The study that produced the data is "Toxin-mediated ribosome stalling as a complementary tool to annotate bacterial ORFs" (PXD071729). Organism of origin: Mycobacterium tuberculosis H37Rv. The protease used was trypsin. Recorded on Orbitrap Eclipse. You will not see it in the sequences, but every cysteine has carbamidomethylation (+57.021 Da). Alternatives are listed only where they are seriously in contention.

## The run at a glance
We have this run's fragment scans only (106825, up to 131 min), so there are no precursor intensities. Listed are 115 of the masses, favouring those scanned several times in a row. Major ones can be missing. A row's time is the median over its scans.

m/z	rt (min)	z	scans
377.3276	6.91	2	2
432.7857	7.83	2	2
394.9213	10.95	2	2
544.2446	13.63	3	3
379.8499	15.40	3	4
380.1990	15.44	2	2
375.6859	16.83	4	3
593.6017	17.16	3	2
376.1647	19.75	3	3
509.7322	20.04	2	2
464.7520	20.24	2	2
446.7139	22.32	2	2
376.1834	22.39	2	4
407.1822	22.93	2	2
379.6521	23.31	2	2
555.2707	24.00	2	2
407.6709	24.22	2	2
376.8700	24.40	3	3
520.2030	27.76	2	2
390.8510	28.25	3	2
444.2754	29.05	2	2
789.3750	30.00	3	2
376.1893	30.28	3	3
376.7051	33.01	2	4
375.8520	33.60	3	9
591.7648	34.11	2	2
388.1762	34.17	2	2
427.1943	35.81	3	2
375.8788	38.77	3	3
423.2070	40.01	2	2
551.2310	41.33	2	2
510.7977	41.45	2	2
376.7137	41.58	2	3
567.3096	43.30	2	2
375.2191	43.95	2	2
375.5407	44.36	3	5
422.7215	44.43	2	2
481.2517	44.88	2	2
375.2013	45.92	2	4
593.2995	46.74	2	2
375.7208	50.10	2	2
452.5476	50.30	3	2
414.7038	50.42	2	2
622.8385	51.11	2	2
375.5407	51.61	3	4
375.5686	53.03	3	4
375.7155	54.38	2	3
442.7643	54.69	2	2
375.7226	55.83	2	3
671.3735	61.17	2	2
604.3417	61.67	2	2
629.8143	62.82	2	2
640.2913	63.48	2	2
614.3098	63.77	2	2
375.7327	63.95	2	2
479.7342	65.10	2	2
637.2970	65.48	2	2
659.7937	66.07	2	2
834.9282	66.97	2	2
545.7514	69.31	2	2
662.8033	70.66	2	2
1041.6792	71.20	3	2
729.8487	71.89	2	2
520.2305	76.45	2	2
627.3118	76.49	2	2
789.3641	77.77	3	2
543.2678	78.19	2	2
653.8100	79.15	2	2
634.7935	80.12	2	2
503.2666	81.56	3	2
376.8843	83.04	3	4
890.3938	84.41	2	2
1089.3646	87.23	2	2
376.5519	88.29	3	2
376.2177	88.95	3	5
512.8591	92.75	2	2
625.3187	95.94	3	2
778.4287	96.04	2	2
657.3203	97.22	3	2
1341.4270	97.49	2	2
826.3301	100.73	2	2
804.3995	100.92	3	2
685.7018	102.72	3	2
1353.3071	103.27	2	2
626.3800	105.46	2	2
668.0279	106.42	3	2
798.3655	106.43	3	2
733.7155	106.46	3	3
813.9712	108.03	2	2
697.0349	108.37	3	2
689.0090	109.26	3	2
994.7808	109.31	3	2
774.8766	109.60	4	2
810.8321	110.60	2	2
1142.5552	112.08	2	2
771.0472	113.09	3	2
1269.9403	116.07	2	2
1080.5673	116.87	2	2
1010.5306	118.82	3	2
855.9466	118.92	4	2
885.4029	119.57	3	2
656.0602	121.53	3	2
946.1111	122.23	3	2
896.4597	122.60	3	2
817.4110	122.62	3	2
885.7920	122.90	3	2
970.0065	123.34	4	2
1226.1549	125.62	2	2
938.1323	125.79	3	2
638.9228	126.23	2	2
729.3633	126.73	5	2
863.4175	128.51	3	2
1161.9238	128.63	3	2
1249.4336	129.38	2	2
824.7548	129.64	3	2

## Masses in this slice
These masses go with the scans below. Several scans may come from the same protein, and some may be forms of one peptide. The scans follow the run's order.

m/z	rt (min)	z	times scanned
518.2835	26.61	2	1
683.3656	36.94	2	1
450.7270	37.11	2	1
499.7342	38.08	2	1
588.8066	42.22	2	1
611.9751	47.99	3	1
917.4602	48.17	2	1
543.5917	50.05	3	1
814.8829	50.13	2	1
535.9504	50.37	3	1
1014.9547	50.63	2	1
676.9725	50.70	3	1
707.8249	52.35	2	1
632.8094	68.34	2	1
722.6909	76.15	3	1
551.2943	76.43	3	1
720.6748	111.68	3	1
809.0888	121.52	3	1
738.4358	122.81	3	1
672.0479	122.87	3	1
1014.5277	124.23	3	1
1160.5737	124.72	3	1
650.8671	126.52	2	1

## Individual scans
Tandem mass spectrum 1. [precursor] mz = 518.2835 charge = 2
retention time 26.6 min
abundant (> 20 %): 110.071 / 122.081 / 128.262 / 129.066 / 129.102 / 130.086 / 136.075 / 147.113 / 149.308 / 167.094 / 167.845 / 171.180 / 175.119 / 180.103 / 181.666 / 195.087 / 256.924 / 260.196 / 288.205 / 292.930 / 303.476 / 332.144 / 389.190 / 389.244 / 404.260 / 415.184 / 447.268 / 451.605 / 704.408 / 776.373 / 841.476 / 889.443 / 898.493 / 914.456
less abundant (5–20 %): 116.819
Suggested sequence: HGHTTELLK 0.99
Protein: ATP synthase subunit a (atpB, P9WPV7)
Fragment annotation:
ion	m/z
H immonium	110.071
y(1)-H2O	129.102
y(1)-NH3	130.086
y(1)	147.113
a(2)	167.094
b(2)	195.087
y(2)	260.196
b(3)	332.144
b(4)-H2O	415.184
y(6)	704.408
b(7)	776.373
y(7)	841.476
b(8)	889.443
y(8)	898.493

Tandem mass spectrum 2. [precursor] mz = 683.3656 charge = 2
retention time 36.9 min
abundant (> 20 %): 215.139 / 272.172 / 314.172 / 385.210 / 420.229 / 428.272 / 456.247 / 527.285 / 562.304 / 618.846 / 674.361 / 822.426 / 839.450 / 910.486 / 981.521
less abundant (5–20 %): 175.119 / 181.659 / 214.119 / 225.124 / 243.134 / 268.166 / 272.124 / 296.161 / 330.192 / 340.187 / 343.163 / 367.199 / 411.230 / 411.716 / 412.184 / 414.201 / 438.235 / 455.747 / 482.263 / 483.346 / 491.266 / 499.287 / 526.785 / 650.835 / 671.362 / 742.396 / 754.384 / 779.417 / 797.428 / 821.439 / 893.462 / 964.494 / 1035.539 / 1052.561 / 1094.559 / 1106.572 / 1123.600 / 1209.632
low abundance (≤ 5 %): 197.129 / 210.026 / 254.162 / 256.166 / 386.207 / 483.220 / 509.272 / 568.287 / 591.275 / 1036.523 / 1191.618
Suggested sequence: ELAAAAPAGADRPR 0.99
Protein: Small ribosomal subunit protein uS3 (rpsC, P9WH37)
Fragment annotation:
ion	m/z
y(1)	175.119
int. AAA	214.119
a(2)	215.139
b(2)-H2O	225.124
b(2)	243.134
y(2)-H2O	254.162
int. LAA	256.166
y(2)	272.172
b(3)-H2O	296.161
b(3)	314.172
b(4)-H2O	367.199
b(4)	385.210
y(8)-NH3++	411.716
int. PAGAD	412.184
y(8)++	420.229
y(3)	428.272
b(5)-H2O	438.235
y(9)++	455.747
b(5)	456.247
y(10)-H2O++	482.263
y(10)++	491.266
a(6)	499.287
b(6)-H2O	509.272
y(11)++	526.785
b(6)	527.285
y(12)++	562.304
int. PAGADR	568.287
y(13)++	618.846
y(6)	671.362
prec-H2O++	674.361
y(7)	742.396
y(8)-H2O	821.439
y(8)-NH3	822.426
y(8)	839.450
y(9)-NH3	893.462
y(9)	910.486
y(10)-NH3	964.494
y(10)	981.521
y(11)-NH3	1035.539
y(11)	1052.561
b(12)	1094.559
y(12)-NH3	1106.572
y(12)	1123.600
b(13)	1191.618

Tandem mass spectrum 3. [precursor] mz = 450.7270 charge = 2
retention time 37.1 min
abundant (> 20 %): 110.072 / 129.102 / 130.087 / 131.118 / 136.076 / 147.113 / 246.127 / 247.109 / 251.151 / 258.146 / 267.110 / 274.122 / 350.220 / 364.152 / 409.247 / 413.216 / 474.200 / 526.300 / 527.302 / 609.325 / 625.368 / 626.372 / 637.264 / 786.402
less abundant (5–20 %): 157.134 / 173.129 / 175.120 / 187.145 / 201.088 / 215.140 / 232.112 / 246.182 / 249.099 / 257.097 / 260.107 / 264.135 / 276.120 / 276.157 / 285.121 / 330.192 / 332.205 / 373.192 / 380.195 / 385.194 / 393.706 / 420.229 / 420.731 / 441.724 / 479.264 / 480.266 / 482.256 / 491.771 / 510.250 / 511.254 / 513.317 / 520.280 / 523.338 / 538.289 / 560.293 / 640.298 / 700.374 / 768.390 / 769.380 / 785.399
Suggested sequence: QYAEYVK 0.99
Protein: Small ribosomal subunit protein uS3 (rpsC, P9WH37)
Fragment annotation:
ion	m/z
y(1)-H2O	129.102
y(1)-NH3	130.087
Y immonium	136.076
y(1)	147.113
y(2)	246.182
a(2)	264.135
b(2)-H2O	274.122
int. YAE	364.152
y(3)	409.247
prec-H2O++	441.724
b(4)-H2O	474.200
y(4)-H2O	520.280
y(4)	538.289
y(5)	609.325
b(5)-H2O	637.264
Probably mixed in: LCVLHEK (2+, m/z 449.74): y(2) 276.157, b(3) 373.192, y(3) 413.216, y(4) 526.300, y(5) 625.368, y(6) 785.399

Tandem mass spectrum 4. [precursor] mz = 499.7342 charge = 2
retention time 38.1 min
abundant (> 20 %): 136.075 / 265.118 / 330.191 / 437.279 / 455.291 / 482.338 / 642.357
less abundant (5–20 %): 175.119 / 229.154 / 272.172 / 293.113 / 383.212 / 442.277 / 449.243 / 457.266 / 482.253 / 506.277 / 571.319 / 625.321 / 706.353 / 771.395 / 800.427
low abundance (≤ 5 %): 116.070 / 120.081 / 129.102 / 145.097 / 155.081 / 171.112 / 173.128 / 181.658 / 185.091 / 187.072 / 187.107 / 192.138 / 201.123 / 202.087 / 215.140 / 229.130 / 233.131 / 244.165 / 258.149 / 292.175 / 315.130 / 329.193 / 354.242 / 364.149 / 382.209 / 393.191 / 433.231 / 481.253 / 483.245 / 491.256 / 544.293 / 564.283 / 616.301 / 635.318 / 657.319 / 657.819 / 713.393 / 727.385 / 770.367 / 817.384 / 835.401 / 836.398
Suggested sequence: YEAELAM[Oxidation]R 0.99
Fragment annotation:
ion	m/z
Y immonium	136.075
y(1)	175.119
a(2)	265.118
b(2)	293.113
y(3)-CH4SO	329.193
b(3)	364.149
y(3)	393.191
y(4)-CH4SO	442.277
y(4)	506.277
y(5)-CH4SO	571.319
y(5)	635.318
y(6)-CH4SO	642.357
y(6)	706.353
y(7)-CH4SO	771.395
y(7)-H2O	817.384
y(7)	835.401
y(7) M+1	836.398

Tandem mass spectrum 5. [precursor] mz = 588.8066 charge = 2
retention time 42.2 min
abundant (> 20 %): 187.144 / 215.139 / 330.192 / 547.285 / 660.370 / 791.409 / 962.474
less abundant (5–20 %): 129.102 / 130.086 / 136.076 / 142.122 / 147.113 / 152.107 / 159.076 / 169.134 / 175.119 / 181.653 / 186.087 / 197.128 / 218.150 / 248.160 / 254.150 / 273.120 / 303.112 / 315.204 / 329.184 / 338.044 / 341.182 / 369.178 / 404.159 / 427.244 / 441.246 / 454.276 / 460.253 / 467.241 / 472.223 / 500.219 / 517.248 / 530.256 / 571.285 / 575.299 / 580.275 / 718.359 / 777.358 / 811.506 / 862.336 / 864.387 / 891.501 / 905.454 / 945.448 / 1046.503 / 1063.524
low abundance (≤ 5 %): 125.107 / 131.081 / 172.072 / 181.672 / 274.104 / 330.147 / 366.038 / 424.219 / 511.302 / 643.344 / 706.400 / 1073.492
Suggested sequence: LTGNMISNQAK 0.99
Protein: ESX-1 secretion-associated protein EspE (espE, P9WJD3)
Fragment annotation:
ion	m/z
y(1)-H2O	129.102
y(1)-NH3	130.086
int. TG-CO	131.081
y(1)	147.113
int. TG	159.076
int. GN	172.072
a(2)	187.144
b(2)-H2O	197.128
b(2)	215.139
y(2)	218.150
b(3)-H2O	254.150
int. TGN	273.120
int. GNM	303.112
y(3)-NH3	329.184
b(4)-NH3	369.178
int. TGNM	404.159
y(4)	460.253
b(5)-NH3	500.219
b(5)	517.248
y(5)-NH3	530.256
y(5)	547.285
y(6)-NH3	643.344
y(6)	660.370
y(7)	791.409
y(8)	905.454
y(9)-NH3	945.448
y(9)	962.474
y(10)-NH3	1046.503
y(10)	1063.524

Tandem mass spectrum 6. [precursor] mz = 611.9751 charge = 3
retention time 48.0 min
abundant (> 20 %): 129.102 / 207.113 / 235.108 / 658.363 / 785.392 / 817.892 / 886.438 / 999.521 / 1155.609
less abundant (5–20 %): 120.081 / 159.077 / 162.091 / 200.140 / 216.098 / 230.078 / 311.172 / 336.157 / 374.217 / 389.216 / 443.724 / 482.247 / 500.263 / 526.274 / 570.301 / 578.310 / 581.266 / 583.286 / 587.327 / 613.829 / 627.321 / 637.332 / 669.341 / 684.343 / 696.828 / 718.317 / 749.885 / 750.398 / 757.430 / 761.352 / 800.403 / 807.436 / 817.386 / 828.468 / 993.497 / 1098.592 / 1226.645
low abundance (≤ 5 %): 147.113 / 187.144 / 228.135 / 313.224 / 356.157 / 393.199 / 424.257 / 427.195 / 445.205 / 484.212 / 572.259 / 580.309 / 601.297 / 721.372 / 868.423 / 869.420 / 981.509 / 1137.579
Suggested sequence: SFTGSQAGVITTGTHGNAK 0.99
Protein: Aspartokinase (ask, P9WPX3)
Fragment annotation:
ion	m/z
F immonium	120.081
y(1)-H2O	129.102
y(1)	147.113
int. TG	159.077
y(2)-H2O	200.140
a(2)	207.113
int. SQ	216.098
int. AGV	228.135
b(2)	235.108
b(3)	336.157
y(4)	389.216
y(8)++	393.199
y(9)++	443.724
y(10)++	500.263
y(5)	526.274
y(12)++	578.310
y(13)++	613.829
y(6)	627.321
y(14)-NH3++	669.341
y(7)	684.343
b(8)-H2O	718.317
y(15)++	721.372
y(16)++	749.885
y(8)	785.392
y(17)++	800.403
b(9)-H2O	817.386
y(9)-H2O	868.423
y(9)-NH3	869.420
y(9)	886.438
y(10)-H2O	981.509
y(10)	999.521
y(11)	1098.592
y(12)	1155.609
y(13)	1226.645
Probably mixed in: NDGEGLGGTFQK (2+, m/z 611.79): b(2) 230.078, y(5) 580.309, y(6) 637.332, y(8) 807.436, y(10) 993.497

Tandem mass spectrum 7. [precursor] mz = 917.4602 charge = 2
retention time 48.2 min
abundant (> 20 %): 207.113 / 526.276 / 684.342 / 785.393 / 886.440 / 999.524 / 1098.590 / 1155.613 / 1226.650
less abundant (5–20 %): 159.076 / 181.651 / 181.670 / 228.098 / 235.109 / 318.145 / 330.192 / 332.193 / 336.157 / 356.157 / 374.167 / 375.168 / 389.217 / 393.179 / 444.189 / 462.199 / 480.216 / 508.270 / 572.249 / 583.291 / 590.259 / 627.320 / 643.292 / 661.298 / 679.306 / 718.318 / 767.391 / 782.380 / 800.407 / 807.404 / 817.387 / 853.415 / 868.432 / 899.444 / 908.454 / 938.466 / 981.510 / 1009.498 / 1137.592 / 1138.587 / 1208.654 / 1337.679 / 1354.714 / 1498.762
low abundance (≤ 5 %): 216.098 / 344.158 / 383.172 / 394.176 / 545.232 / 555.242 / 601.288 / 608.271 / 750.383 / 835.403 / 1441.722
Same neutral mass as scan 6, at another charge and at about the same time. Shared peaks include that scan's y(7), y(8), y(9), y(10), y(11), y(12), y(13) and y(17)++.
Suggested sequence: SFTGSQAGVITTGTHGNAK 0.99
Protein: Aspartokinase (ask, P9WPX3)
Fragment annotation:
ion	m/z
int. TG	159.076
a(2)	207.113
int. SQ	216.098
b(2)	235.109
b(3)-H2O	318.145
y(3)	332.193
b(3)	336.157
int. GSQA	344.158
int. TGSQ	374.167
b(4)-H2O	375.168
y(4)	389.217
b(4)	393.179
b(5)-H2O	462.199
b(5)	480.216
y(5)	526.276
b(6)-H2O	590.259
b(6)	608.271
y(6)	627.320
b(7)-H2O	661.298
b(7)	679.306
y(7)	684.342
b(8)-H2O	718.318
y(8)-H2O	767.391
y(8)	785.393
y(17)++	800.407
a(9)	807.404
b(9)-H2O	817.387
b(9)	835.403
y(9)-H2O	868.432
y(9)	886.440
prec-H2O++	908.454
y(10)-H2O	981.510
y(10)	999.524
y(11)	1098.590
y(12)-H2O	1137.592
y(12)-NH3	1138.587
y(12)	1155.613
y(13)-H2O	1208.654
y(13)	1226.650
y(14)-NH3	1337.679
y(14)	1354.714
y(15)	1441.722
y(16)	1498.762

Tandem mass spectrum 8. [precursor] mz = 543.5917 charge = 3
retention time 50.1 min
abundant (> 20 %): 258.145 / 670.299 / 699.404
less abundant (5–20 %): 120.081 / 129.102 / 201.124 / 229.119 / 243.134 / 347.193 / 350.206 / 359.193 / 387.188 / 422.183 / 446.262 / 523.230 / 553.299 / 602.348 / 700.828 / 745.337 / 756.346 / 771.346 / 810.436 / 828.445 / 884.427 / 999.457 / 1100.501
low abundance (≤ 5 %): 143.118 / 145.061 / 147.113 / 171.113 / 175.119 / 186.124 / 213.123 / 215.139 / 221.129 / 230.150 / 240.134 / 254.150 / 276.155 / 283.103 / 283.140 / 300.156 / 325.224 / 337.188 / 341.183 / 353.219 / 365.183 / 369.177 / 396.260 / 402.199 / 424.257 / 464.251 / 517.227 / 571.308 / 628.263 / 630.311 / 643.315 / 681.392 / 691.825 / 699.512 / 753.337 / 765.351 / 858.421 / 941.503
Suggested sequence: VEDGKTDITFTCSR 0.99
Protein: Aspartokinase (ask, P9WPX3)
Fragment annotation:
ion	m/z
F immonium	120.081
y(1)	175.119
a(2)	201.124
b(2)	229.119
int. DGKT	402.199
y(3)	422.183
y(4)	523.230
b(6)	630.311
y(11)++	643.315
y(5)	670.299
y(12)-H2O++	691.825
y(12)++	700.828
b(7)	745.337
y(6)-H2O	753.337
y(13)-H2O++	756.346
y(13)++	765.351
y(6)	771.346
b(8)	858.421
y(7)	884.427
y(8)	999.457
y(9)	1100.501

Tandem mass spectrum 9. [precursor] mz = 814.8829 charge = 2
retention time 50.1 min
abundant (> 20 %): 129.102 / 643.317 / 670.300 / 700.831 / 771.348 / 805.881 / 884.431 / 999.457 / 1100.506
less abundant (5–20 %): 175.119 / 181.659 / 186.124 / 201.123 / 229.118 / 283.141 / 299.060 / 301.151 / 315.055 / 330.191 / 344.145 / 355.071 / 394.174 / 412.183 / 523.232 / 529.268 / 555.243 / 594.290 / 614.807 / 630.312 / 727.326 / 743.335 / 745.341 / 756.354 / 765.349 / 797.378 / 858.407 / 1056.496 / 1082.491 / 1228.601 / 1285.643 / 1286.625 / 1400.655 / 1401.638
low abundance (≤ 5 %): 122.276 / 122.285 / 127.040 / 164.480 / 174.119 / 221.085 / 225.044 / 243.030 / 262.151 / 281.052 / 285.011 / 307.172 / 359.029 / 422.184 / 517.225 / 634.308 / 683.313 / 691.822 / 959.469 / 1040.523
Same neutral mass as scan 8, at another charge and at about the same time. The peaks in common include scan 8's y(5), y(6), y(7), y(8), y(9), y(11)++, y(12)++ and y(13)++.
Suggested sequence: VEDGKTDITFTCSR 0.99
Protein: Aspartokinase (ask, P9WPX3)
Fragment annotation:
ion	m/z
y(1)	175.119
int. GK	186.124
a(2)	201.123
b(2)	229.118
y(2)	262.151
int. DGK	301.151
b(3)	344.145
y(3)	422.184
y(4)	523.232
b(5)	529.268
y(10)++	614.807
b(6)	630.312
y(11)-H2O++	634.308
y(11)++	643.317
y(5)	670.300
y(12)-H2O++	691.822
y(12)++	700.831
b(7)-H2O	727.326
b(7)	745.341
y(13)-H2O++	756.354
y(13)++	765.349
y(6)	771.348
prec-H2O++	805.881
y(7)	884.431
b(9)	959.469
y(8)	999.457
y(9)-H2O	1082.491
y(9)	1100.506
y(10)	1228.601
y(12)	1400.655

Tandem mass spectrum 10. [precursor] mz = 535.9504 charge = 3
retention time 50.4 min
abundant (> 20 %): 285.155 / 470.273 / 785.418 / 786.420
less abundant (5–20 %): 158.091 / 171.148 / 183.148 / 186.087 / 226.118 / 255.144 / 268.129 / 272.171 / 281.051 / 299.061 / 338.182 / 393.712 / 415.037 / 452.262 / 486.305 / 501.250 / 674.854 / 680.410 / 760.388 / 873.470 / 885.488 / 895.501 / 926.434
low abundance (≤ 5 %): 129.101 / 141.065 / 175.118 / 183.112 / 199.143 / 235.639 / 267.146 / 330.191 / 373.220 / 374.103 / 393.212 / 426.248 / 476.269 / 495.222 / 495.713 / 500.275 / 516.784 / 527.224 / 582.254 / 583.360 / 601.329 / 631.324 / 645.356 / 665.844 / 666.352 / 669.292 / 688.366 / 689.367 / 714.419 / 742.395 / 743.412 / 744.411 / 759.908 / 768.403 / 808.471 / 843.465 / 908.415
Suggested sequence: SGLSQTHSGAPIPTPR 0.99
Protein: Antitoxin VapB41 (vapB41, P9WJ21)
Fragment annotation:
ion	m/z
y(1)-NH3	158.091
y(1)	175.118
int. GAP	226.118
y(4)++	235.639
y(2)-NH3	255.144
y(2)	272.171
y(3)	373.220
y(4)-H2O	452.262
y(4)	470.273
y(10)++	516.784
y(5)	583.360
y(13)-H2O++	665.844
y(13)-H2O++ M+1	666.352
y(13)++	674.854
y(6)	680.410
y(15)++	759.908
y(8)	808.471
y(9)	895.501
b(10)-H2O	908.415
b(10)	926.434
Probably mixed in: NAVPSDLTPR (2+, m/z 535.29): b(2) 186.087, b(3) 285.155, y(4) 486.305, y(5) 601.329, y(6) 688.366, y(7) 785.418

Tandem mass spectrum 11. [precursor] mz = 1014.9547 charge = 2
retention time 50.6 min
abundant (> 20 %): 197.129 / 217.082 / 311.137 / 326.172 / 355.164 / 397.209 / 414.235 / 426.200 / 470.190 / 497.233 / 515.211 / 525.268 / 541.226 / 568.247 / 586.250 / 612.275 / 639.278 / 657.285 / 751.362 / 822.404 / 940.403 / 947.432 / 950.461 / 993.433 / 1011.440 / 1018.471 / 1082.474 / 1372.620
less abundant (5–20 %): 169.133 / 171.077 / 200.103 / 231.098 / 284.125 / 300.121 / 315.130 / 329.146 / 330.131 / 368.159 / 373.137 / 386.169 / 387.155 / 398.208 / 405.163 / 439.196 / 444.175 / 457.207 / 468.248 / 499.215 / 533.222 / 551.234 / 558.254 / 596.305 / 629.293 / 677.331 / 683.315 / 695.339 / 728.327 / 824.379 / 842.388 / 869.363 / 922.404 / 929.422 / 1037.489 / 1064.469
Suggested sequence: AAGGEEAAPDAAAPVEAQSTES 0.90
Protein: Small ribosomal subunit protein uS3 (rpsC, P9WH37)
Fragment annotation:
ion	m/z
int. PV-CO	169.133
int. PV	197.129
b(3)	200.103
y(2)-H2O	217.082
int. TE	231.098
int. APD	284.125
int. EAQ-H2O	311.137
int. AGGE	315.130
int. PVE	326.172
int. EAQ	329.146
int. EEA	330.131
int. AAPD	355.164
b(5)-H2O	368.159
int. GGEE	373.137
b(5)	386.169
int. GEEA	387.155
int. APVE	397.209
y(4)-H2O	405.163
int. PDAAA	426.200
b(6)	515.211
int. PVEAQ	525.268
y(5)-H2O	533.222
y(5)	551.234
a(7)	558.254
b(7)	586.250
a(8)	629.293
b(8)-H2O	639.278
b(8)	657.285
b(10)	869.363
b(11)-H2O	922.404
y(9)-H2O	929.422
b(11)	940.403
y(9)	947.432
b(12)-H2O	993.433
b(12)	1011.440
y(10)	1018.471
b(13)-H2O	1064.469
b(13)	1082.474
y(14)	1372.620

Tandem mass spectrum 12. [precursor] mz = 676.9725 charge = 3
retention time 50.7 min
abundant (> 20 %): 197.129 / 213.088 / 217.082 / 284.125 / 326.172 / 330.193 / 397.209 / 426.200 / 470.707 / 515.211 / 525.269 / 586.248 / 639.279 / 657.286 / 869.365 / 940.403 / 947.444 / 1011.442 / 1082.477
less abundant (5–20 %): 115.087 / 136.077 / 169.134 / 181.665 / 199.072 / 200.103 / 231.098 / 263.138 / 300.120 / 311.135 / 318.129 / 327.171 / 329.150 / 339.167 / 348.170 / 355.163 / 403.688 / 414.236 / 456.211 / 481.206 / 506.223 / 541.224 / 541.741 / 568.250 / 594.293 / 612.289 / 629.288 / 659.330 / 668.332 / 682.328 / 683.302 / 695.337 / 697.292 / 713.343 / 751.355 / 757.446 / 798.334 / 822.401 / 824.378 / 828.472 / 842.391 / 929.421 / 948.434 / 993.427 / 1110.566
The same neutral mass as scan 11, at another charge and at about the same time. The peaks in common include scan 11's b(3), b(6), b(7), b(8), b(10), b(11), b(12) and b(13).
Suggested sequence: AAGGEEAAPDAAAPVEAQSTES 0.90
Protein: Small ribosomal subunit protein uS3 (rpsC, P9WH37)
Fragment annotation:
ion	m/z
a(2)	115.087
int. PV-CO	169.134
int. PV	197.129
b(3)	200.103
int. PD	213.088
y(2)-H2O	217.082
int. TE	231.098
int. APD	284.125
y(3)-H2O	318.129
int. PVE	326.172
int. AAPD	355.163
int. APVE	397.209
int. PDAAA	426.200
b(6)	515.211
int. PVEAQ	525.269
b(7)	586.248
a(8)	629.288
b(8)-H2O	639.279
b(8)	657.286
b(10)	869.365
y(9)-H2O	929.421
b(11)	940.403
b(12)-H2O	993.427
b(12)	1011.442
b(13)	1082.477

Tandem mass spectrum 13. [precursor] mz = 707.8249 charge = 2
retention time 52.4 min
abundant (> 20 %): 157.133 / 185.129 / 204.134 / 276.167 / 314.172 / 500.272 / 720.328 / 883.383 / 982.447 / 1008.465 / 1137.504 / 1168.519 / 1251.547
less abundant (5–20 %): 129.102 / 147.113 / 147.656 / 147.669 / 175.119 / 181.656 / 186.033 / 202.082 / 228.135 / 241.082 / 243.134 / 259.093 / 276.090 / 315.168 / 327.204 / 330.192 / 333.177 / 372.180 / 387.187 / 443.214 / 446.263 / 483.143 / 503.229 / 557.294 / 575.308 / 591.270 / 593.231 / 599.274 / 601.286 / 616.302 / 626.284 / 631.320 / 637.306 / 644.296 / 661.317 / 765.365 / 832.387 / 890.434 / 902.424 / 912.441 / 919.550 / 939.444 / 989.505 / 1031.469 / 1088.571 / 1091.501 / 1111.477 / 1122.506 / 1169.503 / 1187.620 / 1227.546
Suggested sequence: none found

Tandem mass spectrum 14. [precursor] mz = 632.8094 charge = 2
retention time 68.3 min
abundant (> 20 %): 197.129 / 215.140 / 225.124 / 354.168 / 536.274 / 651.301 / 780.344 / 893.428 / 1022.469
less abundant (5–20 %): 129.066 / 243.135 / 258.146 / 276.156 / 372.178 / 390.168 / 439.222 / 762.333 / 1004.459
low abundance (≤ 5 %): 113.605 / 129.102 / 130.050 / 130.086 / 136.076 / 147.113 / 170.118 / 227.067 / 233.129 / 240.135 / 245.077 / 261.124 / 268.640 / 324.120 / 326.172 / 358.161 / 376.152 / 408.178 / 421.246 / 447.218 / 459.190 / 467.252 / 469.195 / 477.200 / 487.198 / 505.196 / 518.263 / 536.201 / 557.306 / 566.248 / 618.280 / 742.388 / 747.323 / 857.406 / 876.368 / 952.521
Suggested sequence: no confident match

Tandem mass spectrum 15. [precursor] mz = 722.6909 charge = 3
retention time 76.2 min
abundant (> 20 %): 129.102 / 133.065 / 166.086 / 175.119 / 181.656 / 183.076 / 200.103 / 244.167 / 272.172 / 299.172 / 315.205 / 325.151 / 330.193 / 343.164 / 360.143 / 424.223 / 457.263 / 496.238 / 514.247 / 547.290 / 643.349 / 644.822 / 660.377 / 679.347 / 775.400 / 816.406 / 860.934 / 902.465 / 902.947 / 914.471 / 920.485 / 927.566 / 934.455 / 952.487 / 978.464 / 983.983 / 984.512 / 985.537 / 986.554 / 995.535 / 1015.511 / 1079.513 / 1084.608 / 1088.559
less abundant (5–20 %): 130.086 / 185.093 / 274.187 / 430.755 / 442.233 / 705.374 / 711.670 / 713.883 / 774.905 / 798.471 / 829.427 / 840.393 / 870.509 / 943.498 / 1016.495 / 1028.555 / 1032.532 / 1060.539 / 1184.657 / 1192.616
Suggested sequence: AQVM[Oxidation]GDLDKLTGNM[Oxidation]ISNQAK 0.90
Protein: ESX-1 secretion-associated protein EspE (espE, P9WJD3)
Fragment annotation:
ion	m/z
y(1)-H2O	129.102
y(1)-NH3	130.086
b(2)-NH3	183.076
b(2)	200.103
b(3)	299.172
y(5)	547.290
y(6)-NH3	643.349
y(6)	660.377
y(14)++	774.905
y(14)++ M+1	775.400
y(16)++	860.934
y(9)-CH4SO	914.471
y(17)++	934.455
y(9)	978.464
y(18)++	983.983
y(10)	1079.513
y(11)	1192.616

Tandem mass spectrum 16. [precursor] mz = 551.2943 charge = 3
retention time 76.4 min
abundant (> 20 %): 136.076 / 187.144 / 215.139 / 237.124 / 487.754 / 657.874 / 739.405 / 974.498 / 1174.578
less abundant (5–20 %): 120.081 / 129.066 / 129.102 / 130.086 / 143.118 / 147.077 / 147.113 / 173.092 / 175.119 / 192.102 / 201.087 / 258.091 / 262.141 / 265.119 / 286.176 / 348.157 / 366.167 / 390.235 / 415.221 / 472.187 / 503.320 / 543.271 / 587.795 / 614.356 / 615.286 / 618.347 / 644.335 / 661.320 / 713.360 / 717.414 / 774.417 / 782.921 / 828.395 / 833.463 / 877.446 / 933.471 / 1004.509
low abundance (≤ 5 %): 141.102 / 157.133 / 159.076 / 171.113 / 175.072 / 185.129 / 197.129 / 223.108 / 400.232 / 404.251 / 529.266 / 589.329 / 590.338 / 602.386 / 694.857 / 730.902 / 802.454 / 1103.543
Suggested sequence: SSYSDRPGTVVVGSIK 0.99
Protein: Aspartokinase (ask, P9WPX3)
Fragment annotation:
ion	m/z
y(1)-H2O	129.102
y(1)-NH3	130.086
Y immonium	136.076
a(2)	147.077
y(1)	147.113
b(2)	175.072
y(4)	404.251
y(5)	503.320
y(6)	602.386
y(12)++	614.356
y(13)++	657.874
y(14)++	739.405
y(15)++	782.921
Probably mixed in: TYTIAEPCVDIKDK (3+, m/z 551.61): y(2) 262.141, b(2) 265.119, b(3) 366.167, y(3) 390.235, y(5) 618.347, y(6) 717.414, y(7) 877.446, y(8) 974.498, y(9) 1103.543, y(10) 1174.578

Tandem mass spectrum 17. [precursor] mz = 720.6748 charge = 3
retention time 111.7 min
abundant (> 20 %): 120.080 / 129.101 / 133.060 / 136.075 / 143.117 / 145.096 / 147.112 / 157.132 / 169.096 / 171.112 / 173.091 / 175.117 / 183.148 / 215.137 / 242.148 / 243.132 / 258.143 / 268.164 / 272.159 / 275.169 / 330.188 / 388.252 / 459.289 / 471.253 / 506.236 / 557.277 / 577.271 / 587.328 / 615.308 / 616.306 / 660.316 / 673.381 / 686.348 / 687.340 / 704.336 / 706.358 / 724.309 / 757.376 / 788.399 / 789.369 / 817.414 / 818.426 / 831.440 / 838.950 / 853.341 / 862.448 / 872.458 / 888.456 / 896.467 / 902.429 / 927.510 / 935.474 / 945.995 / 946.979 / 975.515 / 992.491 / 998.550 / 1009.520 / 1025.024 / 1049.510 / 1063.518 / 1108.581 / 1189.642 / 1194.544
Suggested sequence: KLDTVTFEEMLEM[Oxidation]AACGAK 0.90
Protein: Aspartokinase (ask, P9WPX3)
Fragment annotation:
ion	m/z
F immonium	120.080
y(1)-H2O	129.101
y(1)	147.112
y(3)-NH3	258.143
y(3)	275.169
y(5)	506.236
y(6)	577.271
y(7)	724.309
y(8)	853.341
y(9)-CH4SO	902.429
b(9)	1063.518
Probably mixed in: LKPAFEGLAALGGFDDVALQK (3+, m/z 720.73): y(3) 388.252, y(4) 459.289, y(6) 673.381, y(8) 935.474, y(9) 992.491

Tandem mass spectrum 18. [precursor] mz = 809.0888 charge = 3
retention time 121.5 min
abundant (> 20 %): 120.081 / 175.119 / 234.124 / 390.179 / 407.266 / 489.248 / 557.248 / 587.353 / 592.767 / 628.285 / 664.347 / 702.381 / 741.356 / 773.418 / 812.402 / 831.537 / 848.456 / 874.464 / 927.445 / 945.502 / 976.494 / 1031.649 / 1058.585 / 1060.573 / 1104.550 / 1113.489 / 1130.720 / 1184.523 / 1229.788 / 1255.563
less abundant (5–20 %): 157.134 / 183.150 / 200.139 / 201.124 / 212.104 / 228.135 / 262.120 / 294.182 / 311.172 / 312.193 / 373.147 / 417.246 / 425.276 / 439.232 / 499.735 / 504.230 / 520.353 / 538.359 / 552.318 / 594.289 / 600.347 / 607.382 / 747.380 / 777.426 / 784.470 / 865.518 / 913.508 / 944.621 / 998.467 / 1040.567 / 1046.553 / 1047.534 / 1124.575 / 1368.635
Suggested sequence: VTSTDVPGGVQLFFEAITIQM[Oxidation]R 0.90
Protein: ATP synthase subunit a (atpB, P9WPV7)
Fragment annotation:
ion	m/z
F immonium	120.081
y(1)	175.119
b(2)	201.124
b(5)	504.230
y(5)-CH4SO	600.347
y(5)	664.347
y(6)	777.426
y(7)-CH4SO	784.470
y(7)	848.456
y(8)-CH4SO	913.508
y(9)-CH4SO	1060.573
y(20)-NH3++	1104.550
y(9)	1124.575
Probably mixed in: VPNPGEFADADAALLATADGLLER (3+, m/z 809.41): b(3) 311.172, y(3) 417.246, y(5) 587.353, b(6) 594.289, y(6) 702.381, b(7) 741.356, y(7) 773.418, y(8) 874.464, y(9) 945.502, y(10) 1058.585, b(11) 1113.489, b(12) 1184.523, b(13) 1255.563, b(14) 1368.635

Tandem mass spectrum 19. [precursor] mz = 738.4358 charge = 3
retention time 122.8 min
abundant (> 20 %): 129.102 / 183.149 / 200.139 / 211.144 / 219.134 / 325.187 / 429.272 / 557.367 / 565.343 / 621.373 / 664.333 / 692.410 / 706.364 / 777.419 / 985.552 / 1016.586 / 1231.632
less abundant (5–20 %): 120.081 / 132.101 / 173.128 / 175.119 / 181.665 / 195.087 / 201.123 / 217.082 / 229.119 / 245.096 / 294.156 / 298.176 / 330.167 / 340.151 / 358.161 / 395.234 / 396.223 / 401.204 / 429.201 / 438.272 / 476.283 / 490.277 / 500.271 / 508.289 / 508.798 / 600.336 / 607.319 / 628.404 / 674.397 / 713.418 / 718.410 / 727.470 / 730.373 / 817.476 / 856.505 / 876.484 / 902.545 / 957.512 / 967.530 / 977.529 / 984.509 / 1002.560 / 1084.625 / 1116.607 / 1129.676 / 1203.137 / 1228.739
Suggested sequence: GHVTLLAPINLVEEVAKPISL 0.99
Protein: ATP synthase subunit a (atpB, P9WPV7)
Fragment annotation:
ion	m/z
y(1)	132.101
int. PI-CO	183.149
b(2)	195.087
int. AK	200.139
y(2)-H2O	201.123
int. PI	211.144
y(2)	219.134
int. VE	229.119
b(3)	294.156
int. PIS	298.176
int. PIN	325.187
int. VEE-H2O	340.151
int. VEE	358.161
b(8)++	395.234
int. APIN	396.223
y(4)	429.272
int. PINL	438.272
b(5)-H2O	490.277
b(5)	508.289
b(10)++	508.798
y(5)	557.367
b(11)++	565.343
b(6)	621.373
y(6)	628.404
b(7)-H2O	674.397
b(7)	692.410
y(7)	727.470
y(8)	856.505
b(9)	902.545
y(9)	985.552
b(10)	1016.586
y(10)	1084.625
b(11)	1129.676
b(12)	1228.739

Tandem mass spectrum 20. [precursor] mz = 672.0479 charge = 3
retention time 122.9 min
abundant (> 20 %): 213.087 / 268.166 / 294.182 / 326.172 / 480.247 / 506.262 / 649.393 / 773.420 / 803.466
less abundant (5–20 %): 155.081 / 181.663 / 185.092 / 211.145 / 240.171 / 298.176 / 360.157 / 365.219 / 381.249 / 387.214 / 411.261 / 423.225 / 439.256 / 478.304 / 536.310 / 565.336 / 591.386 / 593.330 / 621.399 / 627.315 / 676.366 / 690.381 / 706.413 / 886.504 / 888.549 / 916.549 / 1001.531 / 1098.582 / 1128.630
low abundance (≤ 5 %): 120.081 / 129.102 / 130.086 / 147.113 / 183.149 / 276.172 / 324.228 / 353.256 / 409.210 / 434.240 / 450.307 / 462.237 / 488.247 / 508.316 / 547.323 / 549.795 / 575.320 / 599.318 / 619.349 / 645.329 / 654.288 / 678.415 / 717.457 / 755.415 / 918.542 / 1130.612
Suggested sequence: LPDIPIPGLPDIPGLPDFK 0.98
Protein: ESX-1 secretion-associated protein EspE (espE, P9WJD3)
Fragment annotation:
ion	m/z
F immonium	120.081
y(1)-H2O	129.102
y(1)-NH3	130.086
y(1)	147.113
int. PG	155.081
a(2)	183.149
int. PD-CO	185.092
b(2)	211.145
int. PD	213.087
int. IPG	268.166
y(2)-H2O	276.172
y(2)	294.182
a(3)	298.176
int. IPI	324.228
b(3)	326.172
int. PDF	360.157
int. PIPG	365.219
int. IPGL	381.249
y(7)++	387.214
y(3)	409.210
a(4)	411.261
int. PDIP	423.225
b(4)	439.256
int. PIPGL	478.304
int. PGLPD	480.247
y(4)-H2O	488.247
y(4)	506.262
a(5)	508.316
b(5)	536.310
y(10)++	549.795
int. PGLPDI	593.330
y(5)	619.349
a(6)	621.399
int. PGLPDF	627.315
b(6)	649.393
y(6)	676.366
y(7)-H2O	755.415
y(7)	773.420
b(8)	803.466
y(8)	886.504
b(9)	916.549
y(9)	1001.531
y(10)	1098.582
b(11)	1128.630

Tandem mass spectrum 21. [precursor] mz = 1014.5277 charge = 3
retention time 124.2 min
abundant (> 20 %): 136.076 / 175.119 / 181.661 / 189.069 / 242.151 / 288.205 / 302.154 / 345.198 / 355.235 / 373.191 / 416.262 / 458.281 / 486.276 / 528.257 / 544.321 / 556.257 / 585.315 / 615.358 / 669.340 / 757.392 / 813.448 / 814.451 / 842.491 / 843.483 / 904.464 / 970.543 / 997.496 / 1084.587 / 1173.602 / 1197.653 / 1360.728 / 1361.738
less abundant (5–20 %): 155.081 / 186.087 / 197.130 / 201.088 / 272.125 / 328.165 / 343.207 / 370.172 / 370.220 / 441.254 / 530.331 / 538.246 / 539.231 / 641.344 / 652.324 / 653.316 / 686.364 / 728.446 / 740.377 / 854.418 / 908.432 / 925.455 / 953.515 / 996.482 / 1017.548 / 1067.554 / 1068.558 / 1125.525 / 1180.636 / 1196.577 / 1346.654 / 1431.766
Suggested sequence: MGLAIPGTNWIGQAAEAYLNQNIAQQLR 0.99
Protein: ESX-1 secretion-associated protein EspE (espE, P9WJD3)
Fragment annotation:
ion	m/z
Y immonium	136.076
int. PG	155.081
y(1)	175.119
int. GQ	186.087
b(2)	189.069
int. AE	201.088
int. QL	242.151
int. AAE	272.125
y(2)	288.205
b(3)	302.154
a(4)	345.198
int. GLAI	355.235
int. PGTN	370.172
b(4)	373.191
y(3)	416.262
a(5)	458.281
b(5)	486.276
y(4)	544.321
y(5)	615.358
int. PGTNWI	669.340
y(6)	728.446
y(7)	842.491
y(8)-NH3	953.515
y(8)	970.543
y(9)-NH3	1067.554
y(9)-NH3 M+1	1068.558
y(9)	1084.587
y(10)-NH3	1180.636
y(11)	1360.728
y(11) M+1	1361.738
y(12)	1431.766

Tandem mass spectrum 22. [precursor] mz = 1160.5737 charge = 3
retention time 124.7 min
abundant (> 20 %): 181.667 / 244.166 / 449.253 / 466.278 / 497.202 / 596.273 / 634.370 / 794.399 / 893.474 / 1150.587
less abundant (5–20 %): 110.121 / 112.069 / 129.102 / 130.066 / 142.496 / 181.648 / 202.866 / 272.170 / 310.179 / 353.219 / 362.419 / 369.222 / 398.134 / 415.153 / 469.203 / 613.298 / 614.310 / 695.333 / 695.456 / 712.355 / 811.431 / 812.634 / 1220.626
Suggested sequence: QGNDVVVVVSAMGDTTDDLLDLAQQVCPAPPPR at M+2 0.90
Protein: Aspartokinase (ask, P9WPX3)
Fragment annotation:
ion	m/z
y(2)	272.170
y(3)	369.222
b(4)-NH3	398.134
b(4)	415.153
y(4)-NH3	449.253
y(4)	466.278
b(5)-NH3	497.202
b(6)-NH3	596.273
b(6)	613.298
y(6)	634.370
b(7)-NH3	695.333
b(7)	712.355
y(7)	794.399
b(8)	811.431
y(8)	893.474
y(11)	1220.626

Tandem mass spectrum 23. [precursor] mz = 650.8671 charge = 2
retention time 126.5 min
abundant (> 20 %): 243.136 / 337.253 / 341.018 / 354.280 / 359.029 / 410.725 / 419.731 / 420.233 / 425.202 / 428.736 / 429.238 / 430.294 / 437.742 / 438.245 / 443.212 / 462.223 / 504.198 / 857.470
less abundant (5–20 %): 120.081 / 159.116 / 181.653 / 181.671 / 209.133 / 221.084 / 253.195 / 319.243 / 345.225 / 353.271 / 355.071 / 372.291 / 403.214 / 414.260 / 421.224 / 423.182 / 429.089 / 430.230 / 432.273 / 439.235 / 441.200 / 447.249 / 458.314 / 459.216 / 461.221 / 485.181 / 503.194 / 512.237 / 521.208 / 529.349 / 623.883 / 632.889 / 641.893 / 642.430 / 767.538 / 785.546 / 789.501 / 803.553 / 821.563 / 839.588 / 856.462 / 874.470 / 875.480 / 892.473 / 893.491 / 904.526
Suggested sequence: [Gln->pyro-Glu]-QALTDFLAIVAR 0.90
Protein: Uncharacterized protein (Rv1251c, O50466)
Fragment annotation:
ion	m/z
F immonium	120.081
y(3)	345.225
y(4)	458.314
b(5)	512.237
y(5)	529.349
y(6)	642.430
y(7)	789.501
y(8)	904.526

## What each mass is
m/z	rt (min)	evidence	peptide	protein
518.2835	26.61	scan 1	HGHTTELLK	atpB
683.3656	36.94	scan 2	ELAAAAPAGADRPR	rpsC
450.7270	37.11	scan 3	QYAEYVK	rpsC
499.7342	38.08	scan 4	YEAELAM[Oxidation]R	-
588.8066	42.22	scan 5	LTGNMISNQAK	espE
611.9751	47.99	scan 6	SFTGSQAGVITTGTHGNAK	ask
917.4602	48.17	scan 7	SFTGSQAGVITTGTHGNAK	ask
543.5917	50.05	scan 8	VEDGKTDITFTCSR	ask
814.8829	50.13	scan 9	VEDGKTDITFTCSR	ask
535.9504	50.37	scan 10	SGLSQTHSGAPIPTPR	vapB41
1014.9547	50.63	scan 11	AAGGEEAAPDAAAPVEAQSTES	rpsC
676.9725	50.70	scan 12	AAGGEEAAPDAAAPVEAQSTES	rpsC
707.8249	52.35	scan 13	unknown	-
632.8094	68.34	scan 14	unknown	-
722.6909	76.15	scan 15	AQVM[Oxidation]GDLDKLTGNM[Oxidation]ISNQAK	espE
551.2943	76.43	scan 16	SSYSDRPGTVVVGSIK	ask
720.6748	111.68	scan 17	KLDTVTFEEMLEM[Oxidation]AACGAK	ask
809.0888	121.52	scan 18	VTSTDVPGGVQLFFEAITIQM[Oxidation]R	atpB
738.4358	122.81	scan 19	GHVTLLAPINLVEEVAKPISL	atpB
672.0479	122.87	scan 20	LPDIPIPGLPDIPGLPDFK	espE
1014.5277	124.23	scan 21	MGLAIPGTNWIGQAAEAYLNQNIAQQLR	espE
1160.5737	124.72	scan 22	QGNDVVVVVSAMGDTTDDLLDLAQQVCPAPPPR at M+2	ask
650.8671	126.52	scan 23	[Gln->pyro-Glu]-QALTDFLAIVAR	Uncharacterized protein (O50466)

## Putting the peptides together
- Scans 1, 18 and 19: 3 peptides of ATP synthase subunit a (atpB, P9WPV7). These scans cover residues 51-72, 115-123 and 163-183 of its 250 residues.
- Scans 2, 3, 11 and 12: 3 peptides of Small ribosomal subunit protein uS3 (rpsC, P9WH37). These scans cover residues 27-33, 213-226 and 253-274 of its 274 residues.
- Scans 5, 15, 20 and 21: 4 peptides of ESX-1 secretion-associated protein EspE (espE, P9WJD3). These scans cover residues 47-94 and 202-220 of its 402 residues.
- Scans 6, 7, 8, 9, 16, 17 and 22: 5 peptides of Aspartokinase (ask, P9WPX3). These scans cover residues 32-64, 94-112, 192-210, 231-246 and 303-316 of its 421 residues.